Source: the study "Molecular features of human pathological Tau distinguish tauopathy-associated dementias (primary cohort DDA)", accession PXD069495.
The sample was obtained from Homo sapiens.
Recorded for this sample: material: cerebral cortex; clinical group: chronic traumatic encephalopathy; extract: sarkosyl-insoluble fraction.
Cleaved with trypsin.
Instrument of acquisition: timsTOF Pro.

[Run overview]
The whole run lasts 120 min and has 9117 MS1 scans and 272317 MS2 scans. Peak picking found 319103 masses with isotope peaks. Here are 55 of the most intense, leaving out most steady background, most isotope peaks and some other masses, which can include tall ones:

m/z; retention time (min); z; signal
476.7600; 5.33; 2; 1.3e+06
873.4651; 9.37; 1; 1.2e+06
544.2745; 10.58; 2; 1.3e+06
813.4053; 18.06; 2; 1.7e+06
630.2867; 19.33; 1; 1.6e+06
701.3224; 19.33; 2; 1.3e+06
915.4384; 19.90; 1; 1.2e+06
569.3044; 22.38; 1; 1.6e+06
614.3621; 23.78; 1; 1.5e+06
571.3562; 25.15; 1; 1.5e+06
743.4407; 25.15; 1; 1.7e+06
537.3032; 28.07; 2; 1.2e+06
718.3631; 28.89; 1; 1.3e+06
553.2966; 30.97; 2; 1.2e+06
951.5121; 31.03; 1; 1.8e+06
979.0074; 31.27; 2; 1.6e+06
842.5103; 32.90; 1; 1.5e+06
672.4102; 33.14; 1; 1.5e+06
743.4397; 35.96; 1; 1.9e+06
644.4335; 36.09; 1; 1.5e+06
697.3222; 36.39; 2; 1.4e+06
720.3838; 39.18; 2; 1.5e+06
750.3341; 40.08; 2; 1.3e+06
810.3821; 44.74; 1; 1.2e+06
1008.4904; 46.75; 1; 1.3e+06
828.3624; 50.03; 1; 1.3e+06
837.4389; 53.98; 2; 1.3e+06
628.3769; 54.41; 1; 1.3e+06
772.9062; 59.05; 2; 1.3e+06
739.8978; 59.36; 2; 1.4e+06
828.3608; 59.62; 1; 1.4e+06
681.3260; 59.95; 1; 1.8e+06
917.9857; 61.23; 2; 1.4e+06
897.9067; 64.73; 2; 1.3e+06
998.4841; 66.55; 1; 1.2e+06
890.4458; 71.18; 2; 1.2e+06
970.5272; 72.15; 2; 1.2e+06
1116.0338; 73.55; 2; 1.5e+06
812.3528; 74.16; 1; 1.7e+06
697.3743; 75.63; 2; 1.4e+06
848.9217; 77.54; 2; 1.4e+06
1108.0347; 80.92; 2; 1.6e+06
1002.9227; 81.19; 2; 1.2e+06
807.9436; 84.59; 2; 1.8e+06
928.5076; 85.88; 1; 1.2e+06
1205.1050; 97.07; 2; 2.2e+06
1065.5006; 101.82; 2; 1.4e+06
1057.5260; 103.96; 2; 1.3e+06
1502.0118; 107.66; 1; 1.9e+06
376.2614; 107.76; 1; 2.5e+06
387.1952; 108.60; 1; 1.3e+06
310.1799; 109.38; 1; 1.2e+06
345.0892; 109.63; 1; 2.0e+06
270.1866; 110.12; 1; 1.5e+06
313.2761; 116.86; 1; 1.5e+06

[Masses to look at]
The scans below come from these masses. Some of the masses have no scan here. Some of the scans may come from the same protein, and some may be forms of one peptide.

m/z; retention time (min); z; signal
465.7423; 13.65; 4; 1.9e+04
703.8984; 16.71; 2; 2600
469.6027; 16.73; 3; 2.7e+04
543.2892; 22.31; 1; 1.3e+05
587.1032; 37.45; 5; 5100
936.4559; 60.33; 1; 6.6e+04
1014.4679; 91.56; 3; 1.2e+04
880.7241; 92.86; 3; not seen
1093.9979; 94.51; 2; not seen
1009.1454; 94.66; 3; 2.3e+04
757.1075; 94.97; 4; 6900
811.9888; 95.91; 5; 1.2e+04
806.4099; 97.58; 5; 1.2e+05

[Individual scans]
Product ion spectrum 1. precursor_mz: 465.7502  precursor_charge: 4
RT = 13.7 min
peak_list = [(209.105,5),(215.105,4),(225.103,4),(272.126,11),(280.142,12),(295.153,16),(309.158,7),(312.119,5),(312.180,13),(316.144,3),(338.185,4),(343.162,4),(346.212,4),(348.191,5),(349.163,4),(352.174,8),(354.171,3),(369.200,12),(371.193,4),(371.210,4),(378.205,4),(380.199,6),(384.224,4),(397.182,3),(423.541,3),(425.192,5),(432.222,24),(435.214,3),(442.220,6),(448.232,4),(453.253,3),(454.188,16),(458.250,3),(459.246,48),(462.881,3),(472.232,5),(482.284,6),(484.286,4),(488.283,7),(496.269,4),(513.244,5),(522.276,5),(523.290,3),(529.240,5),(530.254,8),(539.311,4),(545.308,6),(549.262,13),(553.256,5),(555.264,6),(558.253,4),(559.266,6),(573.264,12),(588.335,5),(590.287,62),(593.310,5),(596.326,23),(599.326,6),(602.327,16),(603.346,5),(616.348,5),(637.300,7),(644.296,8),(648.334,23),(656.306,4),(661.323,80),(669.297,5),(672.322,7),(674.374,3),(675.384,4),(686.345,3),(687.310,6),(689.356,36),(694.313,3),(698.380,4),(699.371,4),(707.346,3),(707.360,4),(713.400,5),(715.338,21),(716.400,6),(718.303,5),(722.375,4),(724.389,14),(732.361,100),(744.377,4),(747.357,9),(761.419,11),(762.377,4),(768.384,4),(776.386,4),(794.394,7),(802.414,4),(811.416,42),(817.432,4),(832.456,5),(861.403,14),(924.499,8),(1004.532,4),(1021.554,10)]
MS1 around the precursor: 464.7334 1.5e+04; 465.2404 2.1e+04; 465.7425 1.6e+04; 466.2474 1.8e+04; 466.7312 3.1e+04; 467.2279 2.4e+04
Fragment matches: 369.200 [y3 +HGR] | 482.284 [y4 +I] | 539.311 [y5 +G] | 596.326 [y6 +G] | 724.389 [y7 +Q] | 811.416 [y8 +S] | 924.499 [y9 +I] | 1021.554 [y10 +P] | 209.105 [b2 +AH] | 280.142 [b3 +A] | 454.188 [b4 +C[+71.0371]] | 553.256 [b5 +V] | 352.174 [y3-17] | 522.276 [y5-17] | 707.360 [y7-17] | 794.394 [y8-17] | 1004.532 [y10-17] | 817.432 [y16-18^2+]
Rank 1: AHAC[+71.0371]VTGKPISQGGIHGR
Confidence: confident, 98%

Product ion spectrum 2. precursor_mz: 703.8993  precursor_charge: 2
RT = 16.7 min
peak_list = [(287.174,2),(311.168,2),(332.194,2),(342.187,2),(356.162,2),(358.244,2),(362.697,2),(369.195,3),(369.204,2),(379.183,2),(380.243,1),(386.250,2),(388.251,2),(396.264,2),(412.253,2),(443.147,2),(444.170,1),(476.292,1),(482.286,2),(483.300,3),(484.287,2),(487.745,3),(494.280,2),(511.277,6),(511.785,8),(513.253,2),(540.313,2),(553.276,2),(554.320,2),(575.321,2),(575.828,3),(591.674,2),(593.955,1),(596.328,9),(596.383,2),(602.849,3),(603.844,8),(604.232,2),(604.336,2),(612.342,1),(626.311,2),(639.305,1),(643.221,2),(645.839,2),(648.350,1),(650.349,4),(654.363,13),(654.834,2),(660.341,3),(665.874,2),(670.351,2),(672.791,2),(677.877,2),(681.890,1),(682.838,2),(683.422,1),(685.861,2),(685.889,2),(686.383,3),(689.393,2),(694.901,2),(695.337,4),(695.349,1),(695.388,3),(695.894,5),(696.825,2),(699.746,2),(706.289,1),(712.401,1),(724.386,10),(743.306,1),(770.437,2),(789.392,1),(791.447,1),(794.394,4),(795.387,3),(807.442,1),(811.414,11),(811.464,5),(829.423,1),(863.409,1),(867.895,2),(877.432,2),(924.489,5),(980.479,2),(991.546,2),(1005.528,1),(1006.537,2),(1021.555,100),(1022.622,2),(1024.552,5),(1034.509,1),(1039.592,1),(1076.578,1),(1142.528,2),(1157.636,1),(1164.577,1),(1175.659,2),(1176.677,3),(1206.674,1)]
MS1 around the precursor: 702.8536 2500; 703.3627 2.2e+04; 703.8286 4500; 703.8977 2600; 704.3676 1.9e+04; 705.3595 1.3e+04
Against scan 1, the neutral mass is about 453.19 Da lighter. Recurring here: that scan's y3, y4, y6, y7, y8, y9 and y10.
Fragment matches: 369.195 [y3 +HGR] | 482.286 [y4 +I] | 596.328 [y6 +GG] | 724.386 [y7 +Q] | 362.697 [y7^2+] | 811.414 [y8 +S] | 924.489 [y9 +I] | 1021.555 [y10 +P] | 511.277 [y10^2+] | 575.321 [y11^2+ +K] | 1206.674 [y12 +G] | 603.844 [y12^2+] | 654.363 [y13^2+ +T] | 483.300 [b5] | 596.383 [b6 +I] | 683.422 [b7 +S] | 811.464 [b8 +Q] | 1175.659 [b12] | 794.394 [y8-17] | 645.839 [y13-17^2+] | 1157.636 [b12-18] | 694.901 [prec-18^2+] | 695.388 [prec-17^2+] | 287.174 [internal TGK] | 396.264 [internal GKPI] | 695.894 [prec-17^2+ iso1]
Rank 1: VTGKPISQGGIHGR
Confidence: confident, 99%

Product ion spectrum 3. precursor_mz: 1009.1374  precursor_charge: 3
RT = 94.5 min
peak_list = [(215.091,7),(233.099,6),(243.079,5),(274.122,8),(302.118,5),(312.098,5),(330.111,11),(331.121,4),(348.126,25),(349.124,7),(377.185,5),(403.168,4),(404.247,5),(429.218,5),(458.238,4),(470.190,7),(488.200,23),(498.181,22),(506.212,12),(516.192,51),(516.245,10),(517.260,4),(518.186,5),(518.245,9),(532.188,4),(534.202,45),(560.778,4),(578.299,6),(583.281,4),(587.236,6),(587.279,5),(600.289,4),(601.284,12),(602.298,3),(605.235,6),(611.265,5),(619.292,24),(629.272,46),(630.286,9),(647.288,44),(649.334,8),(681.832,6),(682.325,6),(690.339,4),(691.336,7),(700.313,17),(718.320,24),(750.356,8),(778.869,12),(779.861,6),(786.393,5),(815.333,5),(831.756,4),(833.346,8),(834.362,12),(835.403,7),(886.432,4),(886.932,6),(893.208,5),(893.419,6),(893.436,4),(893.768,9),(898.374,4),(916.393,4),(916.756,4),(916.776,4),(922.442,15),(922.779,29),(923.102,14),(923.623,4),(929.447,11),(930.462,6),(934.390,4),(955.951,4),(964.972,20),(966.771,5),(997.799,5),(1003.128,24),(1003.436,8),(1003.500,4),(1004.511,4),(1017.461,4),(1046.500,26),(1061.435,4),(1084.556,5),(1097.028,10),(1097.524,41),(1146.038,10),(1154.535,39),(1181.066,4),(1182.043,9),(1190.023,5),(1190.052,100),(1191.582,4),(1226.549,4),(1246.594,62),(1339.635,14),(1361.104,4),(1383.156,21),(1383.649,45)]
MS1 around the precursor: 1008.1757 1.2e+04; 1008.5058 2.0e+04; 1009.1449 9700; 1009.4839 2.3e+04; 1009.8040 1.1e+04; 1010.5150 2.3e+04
Fragment matches: 404.247 [y4] | 578.299 [y5 +C[+71.0371]] | 649.334 [y6 +A] | 786.393 [y7 +H] | 429.218 [y8^2+ +A] | 1084.556 [y10 +IN] | 600.289 [y11^2+ +D] | 681.832 [y12^2+ +Y] | 750.356 [y13^2+ +H] | 778.869 [y14^2+ +G] | 835.403 [y15^2+ +I] | 929.447 [y17^2+ +ST] | 964.972 [y18^2+ +A] | 1046.500 [y19^2+ +Y] | 1097.028 [y20^2+ +T] | 1154.535 [y21^2+ +D] | 1190.052 [y22^2+ +A] | 1246.594 [y23^2+ +I] | 1339.635 [y24^2+ +W] | 1383.156 [y25^2+ +S] | 922.442 [y25^3+] | 348.126 [b3 +EMS] | 534.202 [b4 +W] | 647.288 [b5 +I] | 718.320 [b6 +A] | 833.346 [b7 +D] | 934.390 [b8 +T] | 1361.104 [b24^2+] | 955.951 [y18-18^2+] | 1146.038 [y21-17^2+] | 1181.066 [y22-18^2+] | 243.079 [b2-18] | 330.111 [b3-18] | 516.192 [b4-18] | 629.272 [b5-18] | 700.313 [b6-18] | 815.333 [b7-18] | 916.393 [b8-18] | 233.099 [a2] | 619.292 [a5] | 1003.128 [prec-18^3+] | 274.122 [internal C[+71.0371]V] | 458.238 [internal SWIA] | 518.245 [internal MSWI] | 922.779 [y25^3+ iso1] | 1383.649 [y25^2+ iso1]
Rank 1: EMSWIADTYASTIGHYDINAHAC[+71.0371]VTGK
Confidence: confident, 99%

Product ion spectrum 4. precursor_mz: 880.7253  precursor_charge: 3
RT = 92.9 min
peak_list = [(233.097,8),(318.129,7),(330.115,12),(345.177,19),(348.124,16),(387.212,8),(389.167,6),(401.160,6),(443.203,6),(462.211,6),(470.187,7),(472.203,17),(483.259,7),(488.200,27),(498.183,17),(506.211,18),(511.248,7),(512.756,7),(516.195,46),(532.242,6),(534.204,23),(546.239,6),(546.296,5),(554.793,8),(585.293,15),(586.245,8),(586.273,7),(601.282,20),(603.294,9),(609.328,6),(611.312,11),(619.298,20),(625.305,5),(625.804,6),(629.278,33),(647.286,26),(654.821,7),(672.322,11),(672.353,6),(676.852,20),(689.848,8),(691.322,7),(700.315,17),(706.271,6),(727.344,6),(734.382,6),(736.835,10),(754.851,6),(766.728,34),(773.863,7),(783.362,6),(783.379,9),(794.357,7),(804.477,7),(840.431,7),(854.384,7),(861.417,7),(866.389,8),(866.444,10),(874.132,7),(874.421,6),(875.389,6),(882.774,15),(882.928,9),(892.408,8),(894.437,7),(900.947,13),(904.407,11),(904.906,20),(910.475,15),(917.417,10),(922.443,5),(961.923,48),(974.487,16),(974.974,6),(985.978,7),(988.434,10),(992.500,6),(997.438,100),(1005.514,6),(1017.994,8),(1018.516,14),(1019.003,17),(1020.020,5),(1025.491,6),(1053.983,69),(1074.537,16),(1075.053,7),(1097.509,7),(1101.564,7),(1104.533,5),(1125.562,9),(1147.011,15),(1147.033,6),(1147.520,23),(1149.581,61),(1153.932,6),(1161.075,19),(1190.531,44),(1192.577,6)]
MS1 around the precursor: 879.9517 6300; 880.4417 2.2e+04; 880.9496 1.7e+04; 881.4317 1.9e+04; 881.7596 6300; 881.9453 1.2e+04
Relative to scan 3, this peptide measures about 385.24 Da lighter. Recurring here: scan 3's b3, b4 and b5. Moved by the same mass, divided by the ion's charge: scan 3's y7 to 401.160 (y3 here), y17^2+ to 736.835 (y13^2+ here), y20^2+ to 904.407 (y16^2+ here), y21^2+ to 961.923 (y17^2+ here), y22^2+ to 997.438 (y18^2+ here).
Fragment matches: 401.160 [y3 +HAC[+71.0371]] | 472.203 [y4 +A] | 586.245 [y5 +N] | 736.835 [y13^2+] | 904.407 [y16^2+ +TYA] | 961.923 [y17^2+ +D] | 997.438 [y18^2+ +A] | 1053.983 [y19^2+ +I] | 1147.011 [y20^2+ +W] | 1190.531 [y21^2+ +S] | 348.124 [b3 +EMS] | 534.204 [b4 +W] | 647.286 [b5 +I] | 988.434 [y18-18^2+] | 330.115 [b3-18] | 516.195 [b4-18] | 629.278 [b5-18] | 700.315 [b6-18] | 904.906 [b16-18^2+] | 233.097 [a2] | 506.211 [a4] | 1147.520 [y20^2+ iso1]
Rank 1: EMSWIADTYASTIGHYDINAHAC[+71.0371]
Confidence: fairly confident, 90%

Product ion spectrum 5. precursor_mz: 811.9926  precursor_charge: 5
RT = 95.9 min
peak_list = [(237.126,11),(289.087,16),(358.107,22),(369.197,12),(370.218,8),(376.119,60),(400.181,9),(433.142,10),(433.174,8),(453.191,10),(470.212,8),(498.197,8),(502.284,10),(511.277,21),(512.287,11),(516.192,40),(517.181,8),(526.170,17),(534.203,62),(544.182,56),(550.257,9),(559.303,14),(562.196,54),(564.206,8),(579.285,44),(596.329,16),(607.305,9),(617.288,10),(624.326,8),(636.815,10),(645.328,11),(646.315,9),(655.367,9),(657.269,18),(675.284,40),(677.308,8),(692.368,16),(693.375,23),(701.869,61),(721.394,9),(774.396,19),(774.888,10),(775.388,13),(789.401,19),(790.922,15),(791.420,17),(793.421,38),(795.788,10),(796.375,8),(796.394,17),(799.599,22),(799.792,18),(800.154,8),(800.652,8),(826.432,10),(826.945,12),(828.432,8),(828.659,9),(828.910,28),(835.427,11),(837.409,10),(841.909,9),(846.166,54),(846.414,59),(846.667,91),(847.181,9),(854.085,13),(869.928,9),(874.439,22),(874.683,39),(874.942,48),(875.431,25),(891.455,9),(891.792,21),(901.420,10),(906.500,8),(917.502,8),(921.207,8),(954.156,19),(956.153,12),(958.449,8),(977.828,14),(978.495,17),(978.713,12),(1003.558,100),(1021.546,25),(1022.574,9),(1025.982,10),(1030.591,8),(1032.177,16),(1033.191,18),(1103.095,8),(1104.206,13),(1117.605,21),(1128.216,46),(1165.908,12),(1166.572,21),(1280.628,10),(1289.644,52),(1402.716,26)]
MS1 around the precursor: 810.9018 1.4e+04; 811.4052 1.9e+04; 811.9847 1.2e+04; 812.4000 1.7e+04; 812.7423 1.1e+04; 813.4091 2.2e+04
Fragment matches: 369.197 [y3 +HGR] | 596.329 [y6 +GGI] | 1021.546 [y10] | 511.277 [y10^2+] | 790.922 [y15^2+] | 826.432 [y16^2+ +A] | 891.455 [y25^3+] | 954.156 [y27^3+ +ST] | 977.828 [y28^3+ +A] | 1032.177 [y29^3+ +Y] | 1104.206 [y31^3+ +DT] | 289.087 [b2 +[+27.9949]-EM] | 376.119 [b3 +S] | 562.196 [b4 +W] | 675.284 [b5 +I] | 793.421 [y8-18] | 906.500 [y9-18] | 1003.558 [y10-18] | 502.284 [y10-18^2+] | 978.495 [y19-18^2+] | 358.107 [b3-18] | 544.182 [b4-18] | 657.269 [b5-18] | 534.203 [a4] | 791.420 [y15^2+ iso1] | 891.792 [y25^3+ iso1]
Rank 1: [+27.9949]-EMSWIADTYASTIGHYDINAHAC[+71.0371]VTGKPISQGGIHGR
Confidence: tentative, 40%

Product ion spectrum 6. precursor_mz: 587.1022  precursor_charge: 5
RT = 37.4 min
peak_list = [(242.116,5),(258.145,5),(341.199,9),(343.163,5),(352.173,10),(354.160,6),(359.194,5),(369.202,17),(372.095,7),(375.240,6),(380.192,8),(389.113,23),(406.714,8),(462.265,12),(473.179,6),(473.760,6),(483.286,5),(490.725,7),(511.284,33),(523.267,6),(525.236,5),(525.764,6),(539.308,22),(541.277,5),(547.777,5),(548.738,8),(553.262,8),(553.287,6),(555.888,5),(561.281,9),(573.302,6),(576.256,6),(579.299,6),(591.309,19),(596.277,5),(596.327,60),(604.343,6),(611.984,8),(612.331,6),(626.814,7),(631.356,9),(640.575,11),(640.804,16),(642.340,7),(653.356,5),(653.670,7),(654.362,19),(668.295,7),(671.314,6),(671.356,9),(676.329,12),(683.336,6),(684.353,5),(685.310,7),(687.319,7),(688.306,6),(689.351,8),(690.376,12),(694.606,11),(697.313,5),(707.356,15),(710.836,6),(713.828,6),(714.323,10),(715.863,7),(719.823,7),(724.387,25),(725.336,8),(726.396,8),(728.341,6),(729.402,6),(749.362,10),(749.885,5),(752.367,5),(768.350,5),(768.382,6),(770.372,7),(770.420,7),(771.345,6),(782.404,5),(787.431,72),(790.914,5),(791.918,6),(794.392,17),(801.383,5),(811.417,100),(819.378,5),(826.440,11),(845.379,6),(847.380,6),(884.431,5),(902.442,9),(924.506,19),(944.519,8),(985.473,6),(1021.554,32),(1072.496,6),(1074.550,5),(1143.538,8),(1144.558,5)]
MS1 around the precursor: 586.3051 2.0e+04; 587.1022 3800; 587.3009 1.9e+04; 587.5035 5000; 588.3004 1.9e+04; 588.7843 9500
Compared with scan 1, this peptide measures about 1071.50 Da heavier. The peaks in common include scan 1's y3, y5, y6, y7, y8, y9 and y10.
Fragment matches: 369.202 [y3 +HGR] | 539.308 [y5 +GI] | 596.327 [y6 +G] | 724.387 [y7 +Q] | 811.417 [y8 +S] | 924.506 [y9 +I] | 1021.554 [y10 +P] | 511.284 [y10^2+] | 654.362 [y13^2+ +TGK] | 790.914 [y15^2+ +C[+71.0371]V] | 826.440 [y16^2+ +A] | 845.379 [b8] | 1072.496 [b10 +IN] | 1143.538 [b11 +A] | 640.804 [b12^2+ +H] | 676.329 [b13^2+ +A] | 352.173 [y3-17] | 579.299 [y6-17] | 707.356 [y7-17] | 794.392 [y8-17] | 782.404 [y15-17^2+] | 242.116 [b3-18] | 258.145 [internal VTG] | 343.163 [internal DIN] | 359.194 [internal STIG] | 473.179 [internal GHYD]
Rank 1: ASTIGHYDINAHAC[+71.0371]VTGKPISQGGIHGR
Confidence: fairly confident, 90%

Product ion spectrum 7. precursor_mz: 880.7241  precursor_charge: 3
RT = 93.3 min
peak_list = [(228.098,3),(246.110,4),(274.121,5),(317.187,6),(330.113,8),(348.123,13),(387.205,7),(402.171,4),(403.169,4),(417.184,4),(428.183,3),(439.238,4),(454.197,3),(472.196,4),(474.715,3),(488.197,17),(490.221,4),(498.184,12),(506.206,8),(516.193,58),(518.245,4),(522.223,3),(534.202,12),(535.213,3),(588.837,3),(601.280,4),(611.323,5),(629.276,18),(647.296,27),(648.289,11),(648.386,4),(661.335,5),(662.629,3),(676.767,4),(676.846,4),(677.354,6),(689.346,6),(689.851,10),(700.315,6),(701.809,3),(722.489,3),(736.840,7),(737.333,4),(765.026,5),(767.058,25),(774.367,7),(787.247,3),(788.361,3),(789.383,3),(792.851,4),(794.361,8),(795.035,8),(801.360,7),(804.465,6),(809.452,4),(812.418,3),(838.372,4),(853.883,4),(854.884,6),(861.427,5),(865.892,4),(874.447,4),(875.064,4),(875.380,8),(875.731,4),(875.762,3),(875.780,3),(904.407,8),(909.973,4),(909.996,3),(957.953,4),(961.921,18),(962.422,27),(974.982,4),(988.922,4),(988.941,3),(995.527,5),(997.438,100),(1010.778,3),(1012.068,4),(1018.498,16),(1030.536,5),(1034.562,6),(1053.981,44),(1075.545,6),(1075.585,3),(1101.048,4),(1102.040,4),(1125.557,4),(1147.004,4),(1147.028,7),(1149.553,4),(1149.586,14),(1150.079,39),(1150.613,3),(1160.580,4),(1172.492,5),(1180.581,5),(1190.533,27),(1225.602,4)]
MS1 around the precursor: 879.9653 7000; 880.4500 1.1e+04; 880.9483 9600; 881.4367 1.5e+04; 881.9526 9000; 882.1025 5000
Same precursor as scan 4 and at about the same time. Recurring here: that scan's y4, y13^2+, y16^2+, y17^2+, y18^2+, y19^2+, y20^2+ and y21^2+.
Fragment matches: 472.196 [y4] | 736.840 [y13^2+] | 853.883 [y15^2+ +YA] | 904.407 [y16^2+ +T] | 961.921 [y17^2+ +D] | 997.438 [y18^2+ +A] | 1053.981 [y19^2+ +I] | 1147.028 [y20^2+ +W] | 1190.533 [y21^2+ +S] | 348.123 [b3 +EMS] | 534.202 [b4 +W] | 988.922 [y18-17^2+] | 330.113 [b3-18] | 516.193 [b4-18] | 629.276 [b5-18] | 700.315 [b6-18] | 962.422 [b17-18^2+] | 506.206 [a4] | 274.121 [internal SW] | 387.205 [internal SWI] | 518.245 [internal MSWI]
Rank 1: EMSWIADTYASTIGHYDINAHAC[+71.0371]
Confidence: fairly confident, 90%

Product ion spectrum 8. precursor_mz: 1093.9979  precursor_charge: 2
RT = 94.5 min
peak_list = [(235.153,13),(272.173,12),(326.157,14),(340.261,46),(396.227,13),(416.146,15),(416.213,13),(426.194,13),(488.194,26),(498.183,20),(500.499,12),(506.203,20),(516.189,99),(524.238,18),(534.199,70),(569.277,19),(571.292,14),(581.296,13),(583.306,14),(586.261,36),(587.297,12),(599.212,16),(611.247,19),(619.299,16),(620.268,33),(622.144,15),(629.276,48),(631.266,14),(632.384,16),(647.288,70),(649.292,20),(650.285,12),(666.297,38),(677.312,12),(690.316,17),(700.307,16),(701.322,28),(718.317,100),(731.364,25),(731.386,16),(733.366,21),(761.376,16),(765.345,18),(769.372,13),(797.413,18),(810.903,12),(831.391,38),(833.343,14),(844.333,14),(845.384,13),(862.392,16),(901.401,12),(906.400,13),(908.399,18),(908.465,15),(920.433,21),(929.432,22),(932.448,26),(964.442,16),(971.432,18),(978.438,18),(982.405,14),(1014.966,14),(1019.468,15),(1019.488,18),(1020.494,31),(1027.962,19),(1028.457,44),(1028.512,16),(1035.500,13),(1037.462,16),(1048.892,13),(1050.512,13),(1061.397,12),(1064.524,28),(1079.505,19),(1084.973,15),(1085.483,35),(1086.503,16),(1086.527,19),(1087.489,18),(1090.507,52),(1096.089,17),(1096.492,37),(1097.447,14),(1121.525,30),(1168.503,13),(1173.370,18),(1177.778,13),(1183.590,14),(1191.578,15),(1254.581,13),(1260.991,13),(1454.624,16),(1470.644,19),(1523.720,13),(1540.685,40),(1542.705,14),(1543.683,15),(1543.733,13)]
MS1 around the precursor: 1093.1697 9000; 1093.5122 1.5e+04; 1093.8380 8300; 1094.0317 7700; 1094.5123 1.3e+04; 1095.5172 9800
Compared with scan 4, the neutral mass is about 453.17 Da lighter. The peaks in common include scan 4's b4 and b5. Moved by the same mass, divided by the ion's charge: scan 4's y20^2+ to 920.433 (y16^2+ here).
Fragment matches: 524.238 [y4] | 831.391 [y7 +IGH] | 932.448 [y8 +T] | 1019.488 [y9 +S] | 1090.507 [y10 +A] | 1540.685 [y14] | 920.433 [y16^2+ +WI] | 534.199 [b4] | 647.288 [b5 +I] | 718.317 [b6 +A] | 833.343 [b7 +D] | 1097.447 [b9 +TY] | 1168.503 [b10 +A] | 971.432 [b17^2+] | 1027.962 [b18^2+ +I] | 516.189 [b4-18] | 629.276 [b5-18] | 700.307 [b6-18] | 1084.973 [prec-18^2+] | 1085.483 [prec-17^2+] | 1028.457 [b18^2+ iso1]
Rank 1: EMSWIADTYASTIGHYDIN
Confidence: confident, 99%

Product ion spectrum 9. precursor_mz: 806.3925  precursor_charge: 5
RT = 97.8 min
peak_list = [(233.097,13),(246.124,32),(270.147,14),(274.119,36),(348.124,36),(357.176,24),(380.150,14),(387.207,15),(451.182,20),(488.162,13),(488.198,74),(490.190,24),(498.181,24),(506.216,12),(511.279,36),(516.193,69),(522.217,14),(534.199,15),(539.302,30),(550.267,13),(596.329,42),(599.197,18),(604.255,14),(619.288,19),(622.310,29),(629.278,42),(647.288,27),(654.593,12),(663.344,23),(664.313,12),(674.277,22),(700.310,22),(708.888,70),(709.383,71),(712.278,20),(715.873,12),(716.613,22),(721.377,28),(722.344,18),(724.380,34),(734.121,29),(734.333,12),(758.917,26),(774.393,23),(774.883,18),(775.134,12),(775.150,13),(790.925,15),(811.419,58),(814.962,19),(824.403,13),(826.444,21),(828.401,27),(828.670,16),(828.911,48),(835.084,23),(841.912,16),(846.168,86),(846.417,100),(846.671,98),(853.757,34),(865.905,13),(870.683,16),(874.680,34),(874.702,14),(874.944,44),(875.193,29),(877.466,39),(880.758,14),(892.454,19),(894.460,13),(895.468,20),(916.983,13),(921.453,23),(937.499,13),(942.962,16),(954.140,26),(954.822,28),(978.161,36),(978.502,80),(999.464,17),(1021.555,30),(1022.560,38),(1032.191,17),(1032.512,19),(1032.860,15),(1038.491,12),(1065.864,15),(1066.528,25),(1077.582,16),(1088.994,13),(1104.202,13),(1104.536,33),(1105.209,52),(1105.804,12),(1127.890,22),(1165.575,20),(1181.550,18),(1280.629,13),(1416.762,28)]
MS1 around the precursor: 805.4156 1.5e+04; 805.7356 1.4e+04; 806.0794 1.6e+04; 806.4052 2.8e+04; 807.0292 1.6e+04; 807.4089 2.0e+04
Against scan 3, the neutral mass is about 1002.54 Da heavier. The peaks in common include that scan's b3, b4 and b5.
Fragment matches: 539.302 [y5] | 596.329 [y6 +G] | 724.380 [y7 +Q] | 811.419 [y8 +S] | 1021.555 [y10 +PI] | 511.279 [y10^2+] | 790.925 [y15^2+] | 826.444 [y16^2+ +A] | 853.757 [y24^3+] | 954.140 [y27^3+ +STI] | 1032.191 [y29^3+ +YA] | 1065.864 [y30^3+ +T] | 1104.202 [y31^3+ +D] | 1127.890 [y32^3+ +A] | 1165.575 [y33^3+ +I] | 348.124 [b3 +EMS] | 534.199 [b4 +W] | 647.288 [b5 +I] | 874.702 [b23^3+] | 978.502 [y19-18^2+] | 516.193 [b4-18] | 629.278 [b5-18] | 700.310 [b6-18] | 233.097 [a2] | 619.288 [a5] | 451.182 [internal ADTY] | 1022.560 [y10 iso1] | 1104.536 [y31^3+ iso1]
Rank 1: EMSWIADTYASTIGHYDINAHAC[+71.0371]VTGKPISQGGIHGR
Confidence: fairly confident, 90%
Probably co-isolated: GIEDEQDLVPLEVTGVVFHYR (3+, m/z 805.74): 622.310 [y4] | 721.377 [y5] | 877.466 [y7] | 999.464 [b9] | 1077.582 [y9] | 1416.762 [y12]

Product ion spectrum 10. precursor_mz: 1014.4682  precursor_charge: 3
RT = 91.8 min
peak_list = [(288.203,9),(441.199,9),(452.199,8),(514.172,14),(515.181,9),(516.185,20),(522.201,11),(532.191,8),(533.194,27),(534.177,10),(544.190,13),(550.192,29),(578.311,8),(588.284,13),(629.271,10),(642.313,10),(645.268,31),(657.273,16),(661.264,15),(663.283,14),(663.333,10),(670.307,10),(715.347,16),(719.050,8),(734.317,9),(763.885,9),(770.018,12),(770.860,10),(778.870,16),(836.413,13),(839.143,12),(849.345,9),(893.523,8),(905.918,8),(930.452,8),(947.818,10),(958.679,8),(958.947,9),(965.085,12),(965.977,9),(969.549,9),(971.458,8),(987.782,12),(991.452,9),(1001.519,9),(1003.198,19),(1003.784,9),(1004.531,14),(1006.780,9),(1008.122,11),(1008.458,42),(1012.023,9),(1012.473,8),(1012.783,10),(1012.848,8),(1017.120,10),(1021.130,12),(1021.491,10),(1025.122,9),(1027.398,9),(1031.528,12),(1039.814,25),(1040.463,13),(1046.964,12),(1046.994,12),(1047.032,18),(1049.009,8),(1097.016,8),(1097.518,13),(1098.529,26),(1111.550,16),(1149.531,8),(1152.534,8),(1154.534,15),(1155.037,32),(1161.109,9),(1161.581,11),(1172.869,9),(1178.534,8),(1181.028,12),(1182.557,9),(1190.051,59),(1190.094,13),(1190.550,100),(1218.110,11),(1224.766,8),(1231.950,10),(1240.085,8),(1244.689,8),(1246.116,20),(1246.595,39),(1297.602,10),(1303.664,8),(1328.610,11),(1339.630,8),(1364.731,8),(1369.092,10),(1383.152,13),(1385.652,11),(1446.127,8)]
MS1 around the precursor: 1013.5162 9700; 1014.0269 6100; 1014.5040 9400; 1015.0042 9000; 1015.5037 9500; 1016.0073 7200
Relative to scan 3, the neutral mass is about 15.99 Da heavier. Shared peaks include that scan's y14^2+, y20^2+, y21^2+, y22^2+, y23^2+, y24^2+ and y25^2+. Moved by the same mass, divided by the ion's charge: that scan's b4 to 550.192, b5 to 663.283, b6 to 734.317, b7 to 849.345, b24^2+ to 1369.092.
Fragment matches: 971.458 [y9] | 778.870 [y14^2+] | 1097.016 [y20^2+] | 1154.534 [y21^2+ +D] | 1190.051 [y22^2+ +A] | 1246.595 [y23^2+ +I] | 1339.630 [y24^2+ +W] | 1383.152 [y25^2+ +S] | 550.192 [b4] | 663.283 [b5 +I] | 734.317 [b6 +A] | 849.345 [b7 +D] | 1369.092 [b24^2+] | 1182.557 [y11-17] | 1181.028 [y22-18^2+] | 532.191 [b4-18] | 645.268 [b5-18] | 522.201 [a4] | 1008.458 [prec-18^3+] | 1097.518 [y20^2+ iso1] | 1155.037 [y21^2+ iso1] | 1190.550 [y22^2+ iso1]
Rank 1: EM[+15.9949]SWIADTYASTIGHYDINAHAC[+71.0371]VTGK
Confidence: fairly confident, 90%

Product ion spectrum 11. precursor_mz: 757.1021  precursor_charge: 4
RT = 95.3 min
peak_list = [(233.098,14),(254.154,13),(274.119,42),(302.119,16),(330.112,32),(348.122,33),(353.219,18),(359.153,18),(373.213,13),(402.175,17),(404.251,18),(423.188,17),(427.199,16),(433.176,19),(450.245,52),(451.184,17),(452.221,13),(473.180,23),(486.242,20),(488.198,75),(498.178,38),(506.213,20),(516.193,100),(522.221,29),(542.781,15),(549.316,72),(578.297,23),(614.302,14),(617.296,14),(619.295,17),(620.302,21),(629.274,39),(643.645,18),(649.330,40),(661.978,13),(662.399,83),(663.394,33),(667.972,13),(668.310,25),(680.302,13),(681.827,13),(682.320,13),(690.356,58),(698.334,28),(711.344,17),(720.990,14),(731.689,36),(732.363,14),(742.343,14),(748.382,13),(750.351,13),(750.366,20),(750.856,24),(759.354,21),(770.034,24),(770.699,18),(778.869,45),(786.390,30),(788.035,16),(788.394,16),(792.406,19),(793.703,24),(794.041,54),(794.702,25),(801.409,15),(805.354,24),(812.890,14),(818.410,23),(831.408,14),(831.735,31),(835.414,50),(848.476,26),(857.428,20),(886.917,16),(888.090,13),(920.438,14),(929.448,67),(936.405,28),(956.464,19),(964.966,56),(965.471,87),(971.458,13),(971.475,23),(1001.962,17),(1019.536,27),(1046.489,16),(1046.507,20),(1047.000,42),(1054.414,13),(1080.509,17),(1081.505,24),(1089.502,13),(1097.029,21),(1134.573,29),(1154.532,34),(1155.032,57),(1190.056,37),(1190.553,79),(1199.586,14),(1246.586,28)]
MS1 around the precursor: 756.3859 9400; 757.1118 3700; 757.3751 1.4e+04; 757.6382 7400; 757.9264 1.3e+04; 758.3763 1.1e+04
Same neutral mass as scan 3, at another charge. Recurring here: scan 3's y15^2+, y17^2+, y18^2+, y19^2+, y20^2+, y21^2+, y22^2+ and y23^2+.
Fragment matches: 404.251 [y4] | 578.297 [y5 +C[+71.0371]] | 649.330 [y6 +A] | 786.390 [y7 +H] | 857.428 [y8 +A] | 971.475 [y9 +N] | 486.242 [y9^2+] | 542.781 [y10^2+ +I] | 1199.586 [y11 +D] | 681.827 [y12^2+ +Y] | 750.351 [y13^2+ +H] | 778.869 [y14^2+ +G] | 835.414 [y15^2+ +I] | 929.448 [y17^2+ +ST] | 964.966 [y18^2+ +A] | 643.645 [y18^3+] | 1046.507 [y19^2+ +Y] | 1097.029 [y20^2+ +T] | 731.689 [y20^3+] | 1154.532 [y21^2+ +D] | 770.034 [y21^3+] | 1190.056 [y22^2+ +A] | 793.703 [y22^3+] | 1246.586 [y23^2+ +I] | 831.408 [y23^3+] | 348.122 [b3 +EMS] | 920.438 [y17-18^2+] | 956.464 [y18-17^2+] | 330.112 [b3-18] | 516.193 [b4-18] | 629.274 [b5-18] | 233.098 [a2] | 423.188 [internal TYAS] | 451.184 [internal ADTY] | 473.180 [internal GHYD] | 794.041 [y22^3+ iso1] | 965.471 [y18^2+ iso1] | 1047.000 [y19^2+ iso1] | 1155.032 [y21^2+ iso1] | 1190.553 [y22^2+ iso1]
Rank 1: EMSWIADTYASTIGHYDINAHAC[+71.0371]VTGK
Confidence: confident, 99%

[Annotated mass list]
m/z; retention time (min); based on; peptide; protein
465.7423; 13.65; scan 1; AHAC[+71.0371]VTGKPISQGGIHGR; GLUD1 (or a close relative)
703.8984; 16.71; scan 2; VTGKPISQGGIHGR; GLUD1 (or a close relative)
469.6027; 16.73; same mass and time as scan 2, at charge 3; VTGKPISQGGIHGR; GLUD1 (or a close relative)
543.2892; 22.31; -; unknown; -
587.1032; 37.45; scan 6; ASTIGHYDINAHAC[+71.0371]VTGKPISQGGIHGR; GLUD1 (or a close relative)
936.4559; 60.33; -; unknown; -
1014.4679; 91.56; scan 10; EM[+15.9949]SWIADTYASTIGHYDINAHAC[+71.0371]VTGK; GLUD1 (or a close relative)
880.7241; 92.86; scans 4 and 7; EMSWIADTYASTIGHYDINAHAC[+71.0371]; GLUD1 (or a close relative)
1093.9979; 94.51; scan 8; EMSWIADTYASTIGHYDIN; GLUD1 (or a close relative)
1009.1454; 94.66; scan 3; EMSWIADTYASTIGHYDINAHAC[+71.0371]VTGK; GLUD1 (or a close relative)
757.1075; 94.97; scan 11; EMSWIADTYASTIGHYDINAHAC[+71.0371]VTGK; GLUD1 (or a close relative)
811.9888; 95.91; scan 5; [+27.9949]-EMSWIADTYASTIGHYDINAHAC[+71.0371]VTGKPISQGGIHGR (only a guess); GLUD1 (or a close relative), if the peptide is right
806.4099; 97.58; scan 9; EMSWIADTYASTIGHYDINAHAC[+71.0371]VTGKPISQGGIHGR; GLUD1 (or a close relative)

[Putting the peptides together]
- Scans 1, 2, 3, 4, 6, 7, 8, 9, 10 and 11: 7 peptides of Glutamate dehydrogenase 1, mitochondrial (GLUD1, P00367). These scans cover residues 232-268 of its 558 residues. Each could also come from a close relative. Scan 5 may belong here too.